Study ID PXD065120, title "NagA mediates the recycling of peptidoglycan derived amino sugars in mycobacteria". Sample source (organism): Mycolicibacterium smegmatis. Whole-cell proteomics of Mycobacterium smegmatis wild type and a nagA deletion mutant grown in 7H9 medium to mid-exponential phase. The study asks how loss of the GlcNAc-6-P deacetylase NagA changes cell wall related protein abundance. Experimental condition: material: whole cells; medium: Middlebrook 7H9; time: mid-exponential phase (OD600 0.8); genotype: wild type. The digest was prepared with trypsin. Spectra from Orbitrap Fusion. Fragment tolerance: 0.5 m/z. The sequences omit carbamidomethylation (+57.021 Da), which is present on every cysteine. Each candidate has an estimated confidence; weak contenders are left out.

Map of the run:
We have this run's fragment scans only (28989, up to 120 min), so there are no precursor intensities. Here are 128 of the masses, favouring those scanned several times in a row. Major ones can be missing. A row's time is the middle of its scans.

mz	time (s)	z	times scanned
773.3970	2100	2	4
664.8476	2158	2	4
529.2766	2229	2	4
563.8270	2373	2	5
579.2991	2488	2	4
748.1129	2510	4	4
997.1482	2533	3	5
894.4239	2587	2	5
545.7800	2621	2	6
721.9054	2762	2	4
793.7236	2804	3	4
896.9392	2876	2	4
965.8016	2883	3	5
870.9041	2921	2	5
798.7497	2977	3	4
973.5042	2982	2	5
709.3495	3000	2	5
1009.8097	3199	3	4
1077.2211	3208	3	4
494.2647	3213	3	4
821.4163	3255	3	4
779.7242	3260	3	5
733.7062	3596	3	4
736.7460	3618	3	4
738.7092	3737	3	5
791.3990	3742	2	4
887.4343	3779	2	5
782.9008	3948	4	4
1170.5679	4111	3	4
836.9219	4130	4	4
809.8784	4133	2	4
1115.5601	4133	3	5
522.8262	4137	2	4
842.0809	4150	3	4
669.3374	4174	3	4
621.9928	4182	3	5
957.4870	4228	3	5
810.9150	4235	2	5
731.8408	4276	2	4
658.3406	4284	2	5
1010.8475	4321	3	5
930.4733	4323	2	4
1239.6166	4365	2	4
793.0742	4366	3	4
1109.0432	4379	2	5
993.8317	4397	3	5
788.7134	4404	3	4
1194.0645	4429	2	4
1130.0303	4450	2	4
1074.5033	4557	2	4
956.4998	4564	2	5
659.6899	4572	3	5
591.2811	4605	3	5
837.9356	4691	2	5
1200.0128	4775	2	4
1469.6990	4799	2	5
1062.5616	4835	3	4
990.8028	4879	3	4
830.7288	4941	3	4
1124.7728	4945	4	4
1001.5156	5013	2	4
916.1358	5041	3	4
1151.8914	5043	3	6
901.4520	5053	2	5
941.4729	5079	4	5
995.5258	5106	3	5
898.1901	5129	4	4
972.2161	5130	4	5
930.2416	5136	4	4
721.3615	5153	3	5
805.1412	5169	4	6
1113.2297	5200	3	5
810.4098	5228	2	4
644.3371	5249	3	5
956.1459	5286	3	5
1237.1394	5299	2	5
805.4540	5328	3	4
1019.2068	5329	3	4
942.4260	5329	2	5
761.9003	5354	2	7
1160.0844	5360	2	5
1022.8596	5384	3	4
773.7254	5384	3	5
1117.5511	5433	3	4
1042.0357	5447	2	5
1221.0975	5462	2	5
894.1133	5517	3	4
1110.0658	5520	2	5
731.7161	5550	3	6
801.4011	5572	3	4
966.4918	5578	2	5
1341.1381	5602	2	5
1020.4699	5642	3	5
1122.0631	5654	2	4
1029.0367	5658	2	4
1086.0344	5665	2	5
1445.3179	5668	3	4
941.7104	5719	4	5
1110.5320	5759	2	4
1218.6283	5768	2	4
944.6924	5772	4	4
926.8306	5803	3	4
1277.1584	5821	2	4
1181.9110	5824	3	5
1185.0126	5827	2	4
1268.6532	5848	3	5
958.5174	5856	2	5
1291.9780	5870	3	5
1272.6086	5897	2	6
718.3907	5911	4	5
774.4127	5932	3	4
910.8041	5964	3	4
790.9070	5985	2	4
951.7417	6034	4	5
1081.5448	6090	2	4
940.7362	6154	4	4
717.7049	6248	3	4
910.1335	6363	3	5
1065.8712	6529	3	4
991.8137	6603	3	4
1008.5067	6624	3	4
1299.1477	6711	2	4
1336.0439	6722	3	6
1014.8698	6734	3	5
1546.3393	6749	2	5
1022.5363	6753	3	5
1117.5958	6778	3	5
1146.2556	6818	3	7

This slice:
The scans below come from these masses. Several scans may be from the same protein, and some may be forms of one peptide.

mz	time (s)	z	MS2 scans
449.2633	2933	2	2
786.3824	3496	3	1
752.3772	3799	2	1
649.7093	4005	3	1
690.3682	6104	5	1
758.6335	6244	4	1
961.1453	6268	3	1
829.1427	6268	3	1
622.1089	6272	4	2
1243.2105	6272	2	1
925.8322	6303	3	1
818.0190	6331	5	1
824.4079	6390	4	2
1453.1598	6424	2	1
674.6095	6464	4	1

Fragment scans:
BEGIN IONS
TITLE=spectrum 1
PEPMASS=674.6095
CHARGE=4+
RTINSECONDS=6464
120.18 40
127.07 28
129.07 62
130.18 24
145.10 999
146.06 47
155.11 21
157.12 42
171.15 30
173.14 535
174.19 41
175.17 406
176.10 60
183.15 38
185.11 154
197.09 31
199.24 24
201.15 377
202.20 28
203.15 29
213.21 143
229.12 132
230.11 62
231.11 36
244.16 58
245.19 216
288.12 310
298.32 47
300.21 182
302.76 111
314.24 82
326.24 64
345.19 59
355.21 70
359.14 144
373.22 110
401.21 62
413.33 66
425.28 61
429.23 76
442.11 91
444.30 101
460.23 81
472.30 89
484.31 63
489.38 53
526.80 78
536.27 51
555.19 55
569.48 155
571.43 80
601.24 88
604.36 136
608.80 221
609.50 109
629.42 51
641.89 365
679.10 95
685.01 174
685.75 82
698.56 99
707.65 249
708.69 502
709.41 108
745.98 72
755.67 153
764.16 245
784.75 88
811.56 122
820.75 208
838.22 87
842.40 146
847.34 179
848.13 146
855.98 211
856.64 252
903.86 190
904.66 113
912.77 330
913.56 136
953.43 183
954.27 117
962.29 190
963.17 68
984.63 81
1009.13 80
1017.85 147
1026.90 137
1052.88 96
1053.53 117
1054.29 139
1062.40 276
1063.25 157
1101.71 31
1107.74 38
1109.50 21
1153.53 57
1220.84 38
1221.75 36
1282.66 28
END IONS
First choice: TAGDDIAEVLALLGVRPVWDDASRR
Match confidence: 0.99
Other candidates: none found
What each peak is:
175.17	y1
489.38	y4
245.19	y4++
604.36	y5
302.76	y5++
1101.71	y9
629.42	y10++
707.65	y12++
764.16	y13++
820.75	y14++
855.98	y15++
912.77	y16++
608.80	y16+++
962.29	y17++
1026.90	y18++
685.01	y18+++
1062.40	y19++
708.69	y19+++
784.75	y21+++
173.14	b2
345.19	b4
460.23	b5
1282.66	b13
314.24	y2-NH3
401.21	y3-NH3
811.56	y14-H2O++
155.11	b2-H2O
442.11	b5-H2O
555.19	b6-H2O
145.10	a2
472.30	y4-NH3 or y12+++
641.89	b13++ or y17+++

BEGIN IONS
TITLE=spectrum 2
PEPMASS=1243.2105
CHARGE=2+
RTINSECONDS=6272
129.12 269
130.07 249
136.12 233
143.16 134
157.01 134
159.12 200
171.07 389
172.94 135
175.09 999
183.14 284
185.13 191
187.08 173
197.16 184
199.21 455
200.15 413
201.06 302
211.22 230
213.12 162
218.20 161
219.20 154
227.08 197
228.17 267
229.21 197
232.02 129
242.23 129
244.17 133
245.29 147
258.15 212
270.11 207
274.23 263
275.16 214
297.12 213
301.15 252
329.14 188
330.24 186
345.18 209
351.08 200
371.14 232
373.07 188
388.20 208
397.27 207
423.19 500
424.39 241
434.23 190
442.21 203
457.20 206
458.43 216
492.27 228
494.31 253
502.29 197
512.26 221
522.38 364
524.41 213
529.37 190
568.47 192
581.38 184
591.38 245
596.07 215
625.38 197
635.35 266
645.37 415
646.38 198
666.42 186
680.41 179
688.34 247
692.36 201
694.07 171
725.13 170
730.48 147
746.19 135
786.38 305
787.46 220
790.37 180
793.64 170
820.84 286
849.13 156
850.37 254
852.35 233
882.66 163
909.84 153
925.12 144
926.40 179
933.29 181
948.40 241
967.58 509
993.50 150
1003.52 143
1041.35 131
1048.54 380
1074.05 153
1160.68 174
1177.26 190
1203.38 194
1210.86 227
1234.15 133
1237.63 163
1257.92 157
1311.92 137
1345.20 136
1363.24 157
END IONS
First choice: DGLHVLGQKPTGAGELDLVLAILR
Match confidence: 0.99
Other candidates: none found
What each peak is:
175.09	y1
172.94	b2
423.19	b4
522.38	b5
635.35	b6
692.36	b7
948.40	b9
157.01	y1-H2O
270.11	y2-H2O
258.15	a3
494.31	a5
666.42	y6-H2O or b14++
1234.15	p-H2O++

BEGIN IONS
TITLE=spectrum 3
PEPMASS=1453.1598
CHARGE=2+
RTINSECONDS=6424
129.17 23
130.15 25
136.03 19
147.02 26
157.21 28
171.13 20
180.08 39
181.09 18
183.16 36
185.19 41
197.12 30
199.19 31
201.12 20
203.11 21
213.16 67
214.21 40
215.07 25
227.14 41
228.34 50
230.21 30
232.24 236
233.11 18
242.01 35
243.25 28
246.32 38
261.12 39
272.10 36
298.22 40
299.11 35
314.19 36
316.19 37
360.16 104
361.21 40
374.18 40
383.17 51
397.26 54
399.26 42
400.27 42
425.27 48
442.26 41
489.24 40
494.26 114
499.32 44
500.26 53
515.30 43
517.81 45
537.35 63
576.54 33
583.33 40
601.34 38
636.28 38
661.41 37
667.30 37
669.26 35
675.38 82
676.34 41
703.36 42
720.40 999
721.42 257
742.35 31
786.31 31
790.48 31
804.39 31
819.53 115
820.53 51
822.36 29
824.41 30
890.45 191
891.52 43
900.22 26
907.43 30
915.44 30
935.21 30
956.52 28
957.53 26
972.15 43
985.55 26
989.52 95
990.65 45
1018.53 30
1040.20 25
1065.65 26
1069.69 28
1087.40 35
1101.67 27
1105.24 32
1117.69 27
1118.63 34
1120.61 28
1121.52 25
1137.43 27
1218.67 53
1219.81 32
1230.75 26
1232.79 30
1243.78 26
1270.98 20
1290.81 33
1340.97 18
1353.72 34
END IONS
First choice: SDWSDNDDGLSPLDVATQVAVPEFDGR
Match confidence: 0.99
Other candidates: none found
What each peak is:
232.24	y2
494.26	y4
720.40	y6
819.53	y7
890.45	y8
989.52	y9
1117.69	y10
1218.67	y11
203.11	b2
157.21	y1-H2O
703.36	y6-NH3
185.19	b2-H2O
1087.40	b10-H2O
907.43	a8
721.42	y6 isotope
820.53	y7 isotope
891.52	y8 isotope
990.65	y9 isotope
1219.81	y11 isotope

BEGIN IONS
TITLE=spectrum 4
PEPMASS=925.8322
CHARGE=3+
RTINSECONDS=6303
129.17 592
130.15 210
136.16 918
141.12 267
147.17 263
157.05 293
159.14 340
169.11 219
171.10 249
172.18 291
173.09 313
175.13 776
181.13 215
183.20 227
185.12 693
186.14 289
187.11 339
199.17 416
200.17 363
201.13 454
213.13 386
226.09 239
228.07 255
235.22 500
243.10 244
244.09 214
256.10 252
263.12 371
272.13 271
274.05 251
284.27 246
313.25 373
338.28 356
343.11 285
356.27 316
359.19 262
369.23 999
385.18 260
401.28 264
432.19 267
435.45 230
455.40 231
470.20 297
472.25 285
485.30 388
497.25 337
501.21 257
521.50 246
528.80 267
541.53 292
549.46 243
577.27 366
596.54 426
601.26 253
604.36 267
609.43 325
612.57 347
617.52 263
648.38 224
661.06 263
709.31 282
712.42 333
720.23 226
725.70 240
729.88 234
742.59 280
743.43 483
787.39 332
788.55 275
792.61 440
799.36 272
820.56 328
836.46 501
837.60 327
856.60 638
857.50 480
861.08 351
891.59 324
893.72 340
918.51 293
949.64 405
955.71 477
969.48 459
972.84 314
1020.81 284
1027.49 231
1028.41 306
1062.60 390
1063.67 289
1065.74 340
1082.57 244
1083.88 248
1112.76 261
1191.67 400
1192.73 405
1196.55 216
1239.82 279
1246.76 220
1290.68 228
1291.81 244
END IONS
First choice: SRDPDGEIVIAALQAGNLVIM[Oxidation]VQPPR
Match confidence: 0.99
Other candidates: none found
What each peak is:
175.13	y1
272.13	y2
369.23	y3
185.12	y3++
497.25	y4
743.43	y6
856.60	y7
955.71	y8
1239.82	y11
720.23	y13++
359.19	b3
969.48	b9
485.30	b9++
1082.57	b10
577.27	b11++
226.09	b2-H2O

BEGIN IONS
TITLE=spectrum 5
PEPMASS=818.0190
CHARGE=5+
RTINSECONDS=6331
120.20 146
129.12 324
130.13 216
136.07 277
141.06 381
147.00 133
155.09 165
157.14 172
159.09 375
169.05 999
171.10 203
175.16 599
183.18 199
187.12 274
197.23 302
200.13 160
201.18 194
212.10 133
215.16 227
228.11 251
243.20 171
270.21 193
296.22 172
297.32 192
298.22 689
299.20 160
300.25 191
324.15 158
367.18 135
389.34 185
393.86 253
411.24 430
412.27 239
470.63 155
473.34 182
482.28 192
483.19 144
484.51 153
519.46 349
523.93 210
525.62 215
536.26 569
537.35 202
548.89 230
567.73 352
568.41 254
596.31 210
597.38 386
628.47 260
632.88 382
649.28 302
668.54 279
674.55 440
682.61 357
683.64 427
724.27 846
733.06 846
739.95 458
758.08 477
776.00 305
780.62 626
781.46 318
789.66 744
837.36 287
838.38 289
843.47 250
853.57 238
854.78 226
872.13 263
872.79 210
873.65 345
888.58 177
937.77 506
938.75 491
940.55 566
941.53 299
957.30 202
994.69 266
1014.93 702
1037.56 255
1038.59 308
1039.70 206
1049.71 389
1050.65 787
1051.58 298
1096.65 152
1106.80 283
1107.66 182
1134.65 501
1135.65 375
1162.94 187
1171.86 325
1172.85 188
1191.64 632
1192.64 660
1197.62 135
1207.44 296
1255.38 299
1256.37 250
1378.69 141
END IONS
First choice: VPAKDYREWFATLPAELADAVVEHWGPPPGHLFVDR
Match confidence: 0.99
Other candidates: none found
What each peak is:
175.16	y1
389.34	y3
536.26	y4
649.28	y5
393.86	y6++
843.47	y7
940.55	y8
1037.56	y9
519.46	y9++
1134.65	y10
1191.64	y11
596.31	y11++
758.08	y13++
872.13	y15++
1014.93	y18++
1106.80	y20++
1255.38	y23++
1192.64	y31+++
197.23	b2
682.61	b11++
733.06	b12++
789.66	b13++
873.65	b15++
994.69	b17++
157.14	y1-H2O
120.20	imm(F)
136.07	imm(Y)
159.09	imm(W)
537.35	y4 isotope
1135.65	y10 isotope

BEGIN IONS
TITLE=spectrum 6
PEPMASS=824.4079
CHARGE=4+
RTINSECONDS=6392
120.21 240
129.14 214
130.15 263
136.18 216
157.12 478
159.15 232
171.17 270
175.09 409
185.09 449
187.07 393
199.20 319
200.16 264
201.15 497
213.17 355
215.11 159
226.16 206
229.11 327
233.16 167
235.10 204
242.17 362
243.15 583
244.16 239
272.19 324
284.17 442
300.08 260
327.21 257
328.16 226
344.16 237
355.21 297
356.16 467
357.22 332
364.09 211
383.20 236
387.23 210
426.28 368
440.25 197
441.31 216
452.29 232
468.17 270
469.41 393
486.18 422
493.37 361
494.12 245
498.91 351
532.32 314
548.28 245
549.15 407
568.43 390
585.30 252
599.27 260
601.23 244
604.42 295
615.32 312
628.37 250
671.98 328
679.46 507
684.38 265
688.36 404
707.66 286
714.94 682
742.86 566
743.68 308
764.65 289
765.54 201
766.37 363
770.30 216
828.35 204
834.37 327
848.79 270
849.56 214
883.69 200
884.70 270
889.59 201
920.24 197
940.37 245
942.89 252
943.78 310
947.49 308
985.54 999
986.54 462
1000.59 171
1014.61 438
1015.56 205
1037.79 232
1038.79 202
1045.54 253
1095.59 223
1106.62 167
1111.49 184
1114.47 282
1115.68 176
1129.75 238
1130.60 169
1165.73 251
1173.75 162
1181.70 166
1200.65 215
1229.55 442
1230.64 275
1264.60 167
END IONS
First choice: DAFPHVVTM[Oxidation]LDDAVALVAALDEPAEHNYVR
Match confidence: 0.99
Other candidates: none found
What each peak is:
175.09	y1
688.36	y5
985.54	y8
493.37	y8++
1114.47	y9
1229.55	y10
615.32	y10++
671.98	y11++
742.86	y13++
884.70	y16++
187.07	b2
766.37	b7
1014.61	b9
679.46	b12++
714.94	b13++
764.65	b14++
157.12	y1-H2O
159.15	a2
120.21	imm(F)
136.18	imm(Y)
986.54	y8 isotope
1015.56	b9 isotope
1230.64	y10 isotope

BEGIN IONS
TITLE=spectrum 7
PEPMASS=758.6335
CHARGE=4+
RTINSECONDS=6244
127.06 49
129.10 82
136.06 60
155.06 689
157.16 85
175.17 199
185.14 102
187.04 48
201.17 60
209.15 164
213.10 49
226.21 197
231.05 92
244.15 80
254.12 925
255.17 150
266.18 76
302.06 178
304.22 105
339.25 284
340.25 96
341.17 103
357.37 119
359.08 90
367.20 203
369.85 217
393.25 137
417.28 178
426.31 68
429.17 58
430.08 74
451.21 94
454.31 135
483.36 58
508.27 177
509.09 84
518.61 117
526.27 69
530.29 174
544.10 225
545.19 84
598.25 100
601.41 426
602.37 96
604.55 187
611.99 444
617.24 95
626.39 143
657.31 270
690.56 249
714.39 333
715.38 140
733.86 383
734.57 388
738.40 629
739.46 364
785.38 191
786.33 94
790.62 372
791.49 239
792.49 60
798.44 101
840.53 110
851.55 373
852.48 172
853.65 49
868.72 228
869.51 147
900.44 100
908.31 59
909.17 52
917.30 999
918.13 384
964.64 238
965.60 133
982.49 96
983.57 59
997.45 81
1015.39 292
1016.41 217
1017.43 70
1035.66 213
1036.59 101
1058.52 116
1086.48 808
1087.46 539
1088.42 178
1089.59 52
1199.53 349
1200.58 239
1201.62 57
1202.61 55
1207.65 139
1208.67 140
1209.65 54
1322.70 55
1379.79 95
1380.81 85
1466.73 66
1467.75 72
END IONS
First choice: AHGYDLGADDAIPGVISGDGDALIHALIER
Match confidence: 0.99
Other candidates: none found
What each peak is:
175.17	y1
304.22	y2
417.28	y3
530.29	y4
601.41	y5
738.40	y6
369.85	y6++
851.55	y7
426.31	y7++
964.64	y8
1035.66	y9
1207.65	y11
604.55	y11++
1322.70	y12
1379.79	y13
690.56	y13++
1466.73	y14
733.86	y14++
790.62	y15++
917.30	y18++
611.99	y18+++
209.15	b2
266.18	b3
429.17	b4
657.31	b6
714.39	b7
785.38	b8
393.25	b8++
900.44	b9
1015.39	b10
508.27	b10++
1086.48	b11
1199.53	b12
157.16	y1-H2O
526.27	b5-H2O
997.45	b10-H2O
544.10	b5 or b11++
868.72	y17++ or y26+++
136.06	imm(Y)
602.37	y5 isotope
715.38	b7 isotope
739.46	y6 isotope
786.33	b8 isotope
852.48	y7 isotope
965.60	y8 isotope
1016.41	b10 isotope
1036.59	y9 isotope
1087.46	b11 isotope
1200.58	b12 isotope
1380.81	y13 isotope
1467.75	y14 isotope

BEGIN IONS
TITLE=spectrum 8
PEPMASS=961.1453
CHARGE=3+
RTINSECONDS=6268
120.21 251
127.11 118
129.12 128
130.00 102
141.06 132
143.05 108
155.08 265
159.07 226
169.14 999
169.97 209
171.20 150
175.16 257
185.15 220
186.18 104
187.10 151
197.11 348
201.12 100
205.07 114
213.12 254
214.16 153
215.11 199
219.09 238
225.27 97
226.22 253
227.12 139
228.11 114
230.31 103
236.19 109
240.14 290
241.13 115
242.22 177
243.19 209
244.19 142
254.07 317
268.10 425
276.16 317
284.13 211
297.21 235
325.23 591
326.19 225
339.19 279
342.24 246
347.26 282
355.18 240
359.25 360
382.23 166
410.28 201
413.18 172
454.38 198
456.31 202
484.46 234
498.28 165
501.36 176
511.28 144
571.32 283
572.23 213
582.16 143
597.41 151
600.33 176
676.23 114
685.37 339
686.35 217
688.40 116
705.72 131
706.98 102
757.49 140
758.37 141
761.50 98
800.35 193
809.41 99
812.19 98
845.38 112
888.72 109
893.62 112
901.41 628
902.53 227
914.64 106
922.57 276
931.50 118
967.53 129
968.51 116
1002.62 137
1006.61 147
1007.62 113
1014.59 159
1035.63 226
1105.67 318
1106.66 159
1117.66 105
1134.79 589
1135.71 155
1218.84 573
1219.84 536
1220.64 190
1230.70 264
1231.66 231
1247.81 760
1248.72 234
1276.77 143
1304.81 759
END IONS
First choice: ELVAALQETGWDPAAVDTITDNPDIAR
Match confidence: 0.99
Other candidates: none found
What each peak is:
175.16	y1
359.25	y3
571.32	y5
685.37	y6
800.35	y7
901.41	y8
1230.70	y11
243.19	b2
342.24	b3
413.18	b4
597.41	b6
215.11	a2
456.31	y4-H2O or a5
1014.59	y9 or y19++
159.07	imm(W)
902.53	y8 isotope
1231.66	y11 isotope

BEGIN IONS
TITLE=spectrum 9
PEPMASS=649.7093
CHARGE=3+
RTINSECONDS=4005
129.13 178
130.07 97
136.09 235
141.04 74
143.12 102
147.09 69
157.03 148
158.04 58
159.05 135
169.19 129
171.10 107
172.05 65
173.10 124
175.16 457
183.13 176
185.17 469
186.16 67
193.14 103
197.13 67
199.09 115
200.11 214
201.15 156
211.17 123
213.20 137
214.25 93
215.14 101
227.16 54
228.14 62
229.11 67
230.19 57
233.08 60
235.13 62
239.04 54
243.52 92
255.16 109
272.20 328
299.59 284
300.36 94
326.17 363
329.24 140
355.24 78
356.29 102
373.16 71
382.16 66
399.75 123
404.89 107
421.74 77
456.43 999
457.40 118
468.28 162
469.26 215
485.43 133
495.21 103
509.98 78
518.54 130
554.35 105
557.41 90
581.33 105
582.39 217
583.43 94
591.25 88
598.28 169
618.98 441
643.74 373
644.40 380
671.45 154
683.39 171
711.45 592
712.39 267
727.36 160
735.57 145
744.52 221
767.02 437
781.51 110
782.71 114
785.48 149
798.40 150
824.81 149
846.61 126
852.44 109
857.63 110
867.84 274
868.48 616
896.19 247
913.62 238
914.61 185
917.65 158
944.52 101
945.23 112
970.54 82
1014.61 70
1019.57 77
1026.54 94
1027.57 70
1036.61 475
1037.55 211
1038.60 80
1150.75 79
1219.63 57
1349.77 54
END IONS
First choice: RVVNLEPIDLAELGRPR
Match confidence: 0.99
Other candidates: none found
What each peak is:
175.16	y1
272.20	y2
485.43	y4
598.28	y5
727.36	y6
798.40	y7
399.75	y7++
456.43	y8++
1026.54	y9
618.98	y11++
683.39	y12++
846.61	y15++
896.19	y16++
355.24	b3
469.26	b4
235.13	b4++
582.39	b5
711.45	b6
356.29	b6++
404.89	b7++
1036.61	b9
1349.77	b12
255.16	y2-NH3
468.28	y4-NH3
581.33	y5-NH3
1219.63	y11-NH3
1019.57	b9-NH3
509.98	b9-H2O++
228.14	a2
643.74	p-H2O+++
583.43	b5 isotope
712.39	b6 isotope
1027.57	y9 isotope
1037.55	b9 isotope

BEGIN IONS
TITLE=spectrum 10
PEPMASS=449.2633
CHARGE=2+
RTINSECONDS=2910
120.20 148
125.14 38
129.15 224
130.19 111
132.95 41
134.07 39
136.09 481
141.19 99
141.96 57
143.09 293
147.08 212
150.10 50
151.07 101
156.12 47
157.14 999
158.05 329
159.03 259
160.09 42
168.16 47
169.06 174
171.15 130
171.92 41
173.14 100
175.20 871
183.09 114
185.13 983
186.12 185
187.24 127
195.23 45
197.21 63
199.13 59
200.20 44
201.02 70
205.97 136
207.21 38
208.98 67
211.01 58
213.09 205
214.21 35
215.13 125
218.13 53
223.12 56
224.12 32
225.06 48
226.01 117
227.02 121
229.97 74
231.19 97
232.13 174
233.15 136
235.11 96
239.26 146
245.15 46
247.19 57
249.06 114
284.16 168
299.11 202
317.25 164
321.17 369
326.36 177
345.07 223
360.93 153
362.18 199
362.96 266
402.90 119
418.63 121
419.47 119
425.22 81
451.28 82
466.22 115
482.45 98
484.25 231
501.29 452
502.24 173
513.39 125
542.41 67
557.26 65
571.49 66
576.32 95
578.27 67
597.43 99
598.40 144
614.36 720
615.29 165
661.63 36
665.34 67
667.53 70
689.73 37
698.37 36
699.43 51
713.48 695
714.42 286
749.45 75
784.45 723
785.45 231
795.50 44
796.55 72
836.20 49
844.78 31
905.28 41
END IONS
First choice: IAVLYYR
Match confidence: 0.99
Other candidates: none found
What each peak is:
175.20	y1
501.29	y3
614.36	y4
713.48	y5
784.45	y6
185.13	b2
284.16	b3
321.17	y2-NH3
484.25	y3-NH3
542.41	b5-H2O
157.14	a2 or y1-H2O
136.09	imm(Y)
502.24	y3 isotope
615.29	y4 isotope
714.42	y5 isotope
785.45	y6 isotope

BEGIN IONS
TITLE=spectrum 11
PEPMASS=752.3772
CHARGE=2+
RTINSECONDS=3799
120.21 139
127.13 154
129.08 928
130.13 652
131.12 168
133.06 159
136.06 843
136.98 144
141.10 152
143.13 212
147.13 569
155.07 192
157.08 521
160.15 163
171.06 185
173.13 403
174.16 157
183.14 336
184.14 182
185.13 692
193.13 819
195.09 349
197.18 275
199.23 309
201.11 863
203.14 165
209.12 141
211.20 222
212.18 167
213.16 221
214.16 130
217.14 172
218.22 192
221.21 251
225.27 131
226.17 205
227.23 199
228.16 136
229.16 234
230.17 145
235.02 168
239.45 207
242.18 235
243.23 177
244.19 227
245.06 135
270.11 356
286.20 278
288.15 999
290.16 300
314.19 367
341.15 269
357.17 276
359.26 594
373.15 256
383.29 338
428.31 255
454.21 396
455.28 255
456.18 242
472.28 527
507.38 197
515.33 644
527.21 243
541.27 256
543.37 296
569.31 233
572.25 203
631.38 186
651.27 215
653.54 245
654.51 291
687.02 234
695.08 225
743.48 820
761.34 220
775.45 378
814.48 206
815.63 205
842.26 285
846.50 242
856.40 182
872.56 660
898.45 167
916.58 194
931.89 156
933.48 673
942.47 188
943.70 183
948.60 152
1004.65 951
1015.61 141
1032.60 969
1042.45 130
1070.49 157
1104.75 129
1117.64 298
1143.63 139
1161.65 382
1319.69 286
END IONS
First choice: LAGTECEIDQVLR
Match confidence: 0.99
Other candidates: none found
What each peak is:
288.15	y2
515.33	y4
872.56	y7
1032.60	y8
1161.65	y9
1319.69	y11
185.13	b2
242.18	b3
472.28	b5
761.34	b7
1117.64	b10
454.21	b5-H2O
856.40	b8-H2O
157.08	a2 or y1-H2O

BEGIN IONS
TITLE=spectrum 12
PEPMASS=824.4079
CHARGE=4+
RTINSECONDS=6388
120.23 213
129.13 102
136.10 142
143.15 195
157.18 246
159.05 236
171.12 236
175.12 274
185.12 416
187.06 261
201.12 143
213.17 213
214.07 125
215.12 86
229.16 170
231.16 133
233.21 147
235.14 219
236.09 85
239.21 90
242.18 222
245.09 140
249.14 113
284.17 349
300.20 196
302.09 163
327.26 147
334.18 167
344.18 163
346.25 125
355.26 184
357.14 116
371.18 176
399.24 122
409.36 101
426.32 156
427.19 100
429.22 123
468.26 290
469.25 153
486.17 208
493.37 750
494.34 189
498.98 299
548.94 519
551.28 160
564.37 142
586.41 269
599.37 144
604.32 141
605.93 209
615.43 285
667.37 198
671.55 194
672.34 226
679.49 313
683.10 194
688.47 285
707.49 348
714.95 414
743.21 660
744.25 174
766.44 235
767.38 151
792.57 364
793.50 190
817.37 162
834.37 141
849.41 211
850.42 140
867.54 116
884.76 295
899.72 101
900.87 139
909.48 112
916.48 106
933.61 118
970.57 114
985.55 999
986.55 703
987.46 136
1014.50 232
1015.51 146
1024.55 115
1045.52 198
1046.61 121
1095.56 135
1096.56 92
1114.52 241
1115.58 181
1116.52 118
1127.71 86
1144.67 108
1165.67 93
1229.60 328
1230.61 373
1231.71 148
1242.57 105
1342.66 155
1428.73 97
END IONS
The same precursor as scan 6 and at about the same time. Recurring here: scan 6's y5, y8, y8++, y9, y10, y10++, y13++ and y16++.
First choice: DAFPHVVTM[Oxidation]LDDAVALVAALDEPAEHNYVR
Match confidence: 0.99
Other candidates: none found
What each peak is:
175.12	y1
551.28	y4
688.47	y5
817.37	y6
409.36	y6++
985.55	y8
493.37	y8++
1114.52	y9
1229.60	y10
615.43	y10++
1342.66	y11
707.49	y12++
743.21	y13++
792.57	y14++
884.76	y16++
187.06	b2
334.18	b3
667.37	b6
766.44	b7
867.54	b8
1014.50	b9
564.37	b10++
1242.57	b11
679.49	b12++
1428.73	b13
714.95	b13++
157.18	y1-H2O
1230.61	b24-H2O++
159.05	a2
849.41	b8-H2O or y15++
120.23	imm(F)
136.10	imm(Y)
767.38	b7 isotope
986.55	y8 isotope
1015.51	b9 isotope
1115.58	y9 isotope

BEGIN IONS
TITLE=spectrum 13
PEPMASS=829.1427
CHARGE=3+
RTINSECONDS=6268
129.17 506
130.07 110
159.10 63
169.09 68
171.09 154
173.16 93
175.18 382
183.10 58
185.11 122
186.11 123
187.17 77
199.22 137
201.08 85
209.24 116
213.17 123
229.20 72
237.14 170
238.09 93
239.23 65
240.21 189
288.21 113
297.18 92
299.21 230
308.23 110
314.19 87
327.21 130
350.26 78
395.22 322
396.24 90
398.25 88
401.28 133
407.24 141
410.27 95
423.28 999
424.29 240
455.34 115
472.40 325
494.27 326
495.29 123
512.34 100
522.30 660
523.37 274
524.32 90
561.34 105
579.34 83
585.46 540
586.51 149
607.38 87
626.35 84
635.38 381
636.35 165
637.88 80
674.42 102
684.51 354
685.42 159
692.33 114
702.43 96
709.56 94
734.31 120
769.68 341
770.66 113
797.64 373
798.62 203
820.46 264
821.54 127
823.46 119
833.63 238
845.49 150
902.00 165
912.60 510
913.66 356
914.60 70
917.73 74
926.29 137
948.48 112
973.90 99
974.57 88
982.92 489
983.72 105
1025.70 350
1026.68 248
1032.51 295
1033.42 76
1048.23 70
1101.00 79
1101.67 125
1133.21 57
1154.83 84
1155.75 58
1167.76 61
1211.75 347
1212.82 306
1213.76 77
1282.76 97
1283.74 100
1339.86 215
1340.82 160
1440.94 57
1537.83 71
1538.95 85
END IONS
The same neutral mass as scan 2, in a different charge state and at about the same time. Recurring here: that scan's b2, b4, b5, b6, b7, b9 and y1.
First choice: DGLHVLGQKPTGAGELDLVLAILR
Match confidence: 0.99
Other candidates: none found
What each peak is:
175.18	y1
288.21	y2
401.28	y3
472.40	y4
585.46	y5
684.51	y6
797.64	y7
912.60	y8
1025.70	y9
1154.83	y10
1211.75	y11
1282.76	y12
1339.86	y13
1440.94	y14
1537.83	y15
769.68	y15++
833.63	y16++
926.29	y18++
982.92	y19++
1101.00	y21++
734.31	y21+++
173.16	b2
423.28	b4
522.30	b5
635.38	b6
692.33	b7
820.46	b8
948.48	b9
637.88	b13++
455.34	y4-NH3
674.42	b7-H2O
395.22	a4
494.27	a5
607.38	a6
823.46	p-H2O+++
424.29	b4 isotope
586.51	y5 isotope
636.35	b6 isotope
685.42	y6 isotope
798.62	y7 isotope
821.54	b8 isotope
913.66	y8 isotope
1026.68	y9 isotope
1155.75	y10 isotope
1212.82	y11 isotope
1340.82	y13 isotope
1538.95	y15 isotope

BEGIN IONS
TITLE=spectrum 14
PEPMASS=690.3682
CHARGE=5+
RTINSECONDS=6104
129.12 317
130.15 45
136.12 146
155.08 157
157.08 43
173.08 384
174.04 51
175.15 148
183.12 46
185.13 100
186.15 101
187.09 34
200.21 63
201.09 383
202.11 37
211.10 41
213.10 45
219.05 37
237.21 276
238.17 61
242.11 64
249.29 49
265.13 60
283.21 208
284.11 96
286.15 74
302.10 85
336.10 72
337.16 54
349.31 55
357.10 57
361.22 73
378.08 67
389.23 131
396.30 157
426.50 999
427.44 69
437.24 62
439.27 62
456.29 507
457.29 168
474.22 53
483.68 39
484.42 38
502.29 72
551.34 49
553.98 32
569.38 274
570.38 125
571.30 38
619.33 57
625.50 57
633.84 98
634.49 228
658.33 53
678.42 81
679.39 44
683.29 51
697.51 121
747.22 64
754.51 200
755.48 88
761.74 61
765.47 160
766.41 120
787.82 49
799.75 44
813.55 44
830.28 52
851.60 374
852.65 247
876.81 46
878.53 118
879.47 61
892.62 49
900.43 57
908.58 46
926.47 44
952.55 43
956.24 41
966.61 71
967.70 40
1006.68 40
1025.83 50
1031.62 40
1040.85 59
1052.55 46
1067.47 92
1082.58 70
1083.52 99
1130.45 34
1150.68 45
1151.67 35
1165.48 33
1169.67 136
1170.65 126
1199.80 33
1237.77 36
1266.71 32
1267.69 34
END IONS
First choice: AETYGDIAKLEQLLDEHANVSALDPGKLPAIR
Match confidence: 0.99
Other candidates: none found
What each peak is:
175.15	y1
456.29	y4
569.38	y5
697.51	y6
754.51	y7
851.60	y8
426.50	y8++
966.61	y9
1150.68	y11
1237.77	y12
1083.52	y30+++
201.09	b2
302.10	b3
157.08	y1-H2O
439.27	y4-NH3
551.34	y5-H2O
183.12	b2-H2O
173.08	a2
136.12	imm(Y)
457.29	y4 isotope
570.38	y5 isotope
755.48	y7 isotope
852.65	y8 isotope
967.70	y9 isotope
1151.67	y11 isotope

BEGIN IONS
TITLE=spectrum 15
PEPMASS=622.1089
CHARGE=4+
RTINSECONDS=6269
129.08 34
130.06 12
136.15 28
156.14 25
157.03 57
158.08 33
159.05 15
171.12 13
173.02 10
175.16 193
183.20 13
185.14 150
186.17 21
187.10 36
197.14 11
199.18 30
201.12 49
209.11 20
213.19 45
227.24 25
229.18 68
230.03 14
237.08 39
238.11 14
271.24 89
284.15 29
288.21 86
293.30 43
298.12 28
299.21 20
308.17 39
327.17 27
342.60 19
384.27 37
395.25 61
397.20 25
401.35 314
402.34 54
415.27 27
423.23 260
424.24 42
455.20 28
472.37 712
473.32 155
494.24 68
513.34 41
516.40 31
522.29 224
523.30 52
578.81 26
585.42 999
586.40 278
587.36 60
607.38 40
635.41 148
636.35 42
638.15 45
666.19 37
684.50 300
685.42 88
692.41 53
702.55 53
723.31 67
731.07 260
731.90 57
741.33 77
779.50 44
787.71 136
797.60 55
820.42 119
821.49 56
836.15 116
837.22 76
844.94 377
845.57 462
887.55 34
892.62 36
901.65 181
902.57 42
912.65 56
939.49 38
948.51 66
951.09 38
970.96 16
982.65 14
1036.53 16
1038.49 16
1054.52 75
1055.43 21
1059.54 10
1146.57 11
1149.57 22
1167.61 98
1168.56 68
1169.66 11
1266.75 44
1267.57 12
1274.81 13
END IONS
The same neutral mass as scan 2, at another charge and at about the same time. The peaks in common include that scan's b4, b5, b6, b7, b9 and y1.
First choice: DGLHVLGQKPTGAGELDLVLAILR
Match confidence: 0.99
Other candidates: none found
What each peak is:
175.16	y1
288.21	y2
401.35	y3
201.12	y3++
472.37	y4
585.42	y5
684.50	y6
797.60	y7
912.65	y8
513.34	y9++
423.23	b4
522.29	b5
635.41	b6
692.41	b7
820.42	b8
948.51	b9
1274.81	b13
731.07	b15++
787.71	b16++
844.94	b17++
901.65	b18++
951.09	b19++
271.24	y2-NH3
384.27	y3-NH3
836.15	b17-H2O++
607.38	a6
402.34	y3 isotope
424.24	b4 isotope
473.32	y4 isotope
586.40	y5 isotope
636.35	b6 isotope
685.42	y6 isotope
821.49	b8 isotope

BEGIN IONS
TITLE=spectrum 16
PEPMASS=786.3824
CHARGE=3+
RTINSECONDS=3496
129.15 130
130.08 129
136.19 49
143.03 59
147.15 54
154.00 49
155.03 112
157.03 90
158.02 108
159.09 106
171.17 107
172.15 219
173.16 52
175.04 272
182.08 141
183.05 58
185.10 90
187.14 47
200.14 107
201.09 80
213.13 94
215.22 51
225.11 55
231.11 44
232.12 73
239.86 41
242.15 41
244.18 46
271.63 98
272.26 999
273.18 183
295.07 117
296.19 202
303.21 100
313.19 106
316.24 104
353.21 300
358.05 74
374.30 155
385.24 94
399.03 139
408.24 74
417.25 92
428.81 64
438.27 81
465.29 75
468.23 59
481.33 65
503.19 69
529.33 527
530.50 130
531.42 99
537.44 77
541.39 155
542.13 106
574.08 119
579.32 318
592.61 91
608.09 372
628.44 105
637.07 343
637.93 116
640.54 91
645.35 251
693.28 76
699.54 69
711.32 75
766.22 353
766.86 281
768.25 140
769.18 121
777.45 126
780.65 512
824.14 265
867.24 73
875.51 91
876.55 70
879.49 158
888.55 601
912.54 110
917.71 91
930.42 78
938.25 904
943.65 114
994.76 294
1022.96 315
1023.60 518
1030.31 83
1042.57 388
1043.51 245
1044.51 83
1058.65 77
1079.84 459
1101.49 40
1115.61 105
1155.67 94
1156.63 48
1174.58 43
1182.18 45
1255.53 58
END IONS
First choice: QALGLVEDGSDDRAAVDAAEAGAR
Match confidence: 0.99
Other candidates: none found
What each peak is:
175.04	y1
303.21	y3
374.30	y4
503.19	y5
574.08	y6
645.35	y7
930.42	y10
579.32	y12++
637.07	y13++
766.22	y16++
824.14	y17++
888.55	y18++
938.25	y19++
994.76	y20++
1022.96	y21++
1079.84	y22++
200.14	b2
313.19	b3
711.32	b7
158.02	y1-NH3
912.54	y10-H2O
182.08	b2-H2O
296.19	b3-NH3
353.21	b4-NH3
465.29	b5-H2O
172.15	a2
157.03	y1-H2O or b3++
780.65	p-H2O+++

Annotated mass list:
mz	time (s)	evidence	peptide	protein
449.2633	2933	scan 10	IAVLYYR	cobN
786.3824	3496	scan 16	QALGLVEDGSDDRAAVDAAEAGAR	cobN
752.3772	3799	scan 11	LAGTECEIDQVLR	cobN
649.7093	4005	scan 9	RVVNLEPIDLAELGRPR	cobN
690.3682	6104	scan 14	AETYGDIAKLEQLLDEHANVSALDPGKLPAIR	cobN
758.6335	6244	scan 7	AHGYDLGADDAIPGVISGDGDALIHALIER	cobN
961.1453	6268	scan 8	ELVAALQETGWDPAAVDTITDNPDIAR	cobN
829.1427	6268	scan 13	DGLHVLGQKPTGAGELDLVLAILR	cobN
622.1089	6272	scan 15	DGLHVLGQKPTGAGELDLVLAILR	cobN
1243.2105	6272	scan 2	DGLHVLGQKPTGAGELDLVLAILR	cobN
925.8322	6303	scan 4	SRDPDGEIVIAALQAGNLVIM[Oxidation]VQPPR	cobN
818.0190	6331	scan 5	VPAKDYREWFATLPAELADAVVEHWGPPPGHLFVDR	cobN
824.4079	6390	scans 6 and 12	DAFPHVVTM[Oxidation]LDDAVALVAALDEPAEHNYVR	cobN
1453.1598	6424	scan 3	SDWSDNDDGLSPLDVATQVAVPEFDGR	cobN
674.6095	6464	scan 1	TAGDDIAEVLALLGVRPVWDDASRR	cobN

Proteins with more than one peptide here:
- Scans 1, 2, 3, 4, 5, 6, 7, 8, 9, 10, 11, 12, 13, 14, 15 and 16: 13 peptides of Cobaltochelatase, CobN subunit (cobN, A0QZ17). These scans cover residues 169-175, 272-298, 382-411, 431-492, 601-632, 680-703, 719-769, 782-794, 874-914 and 927-956 of its 1211 residues.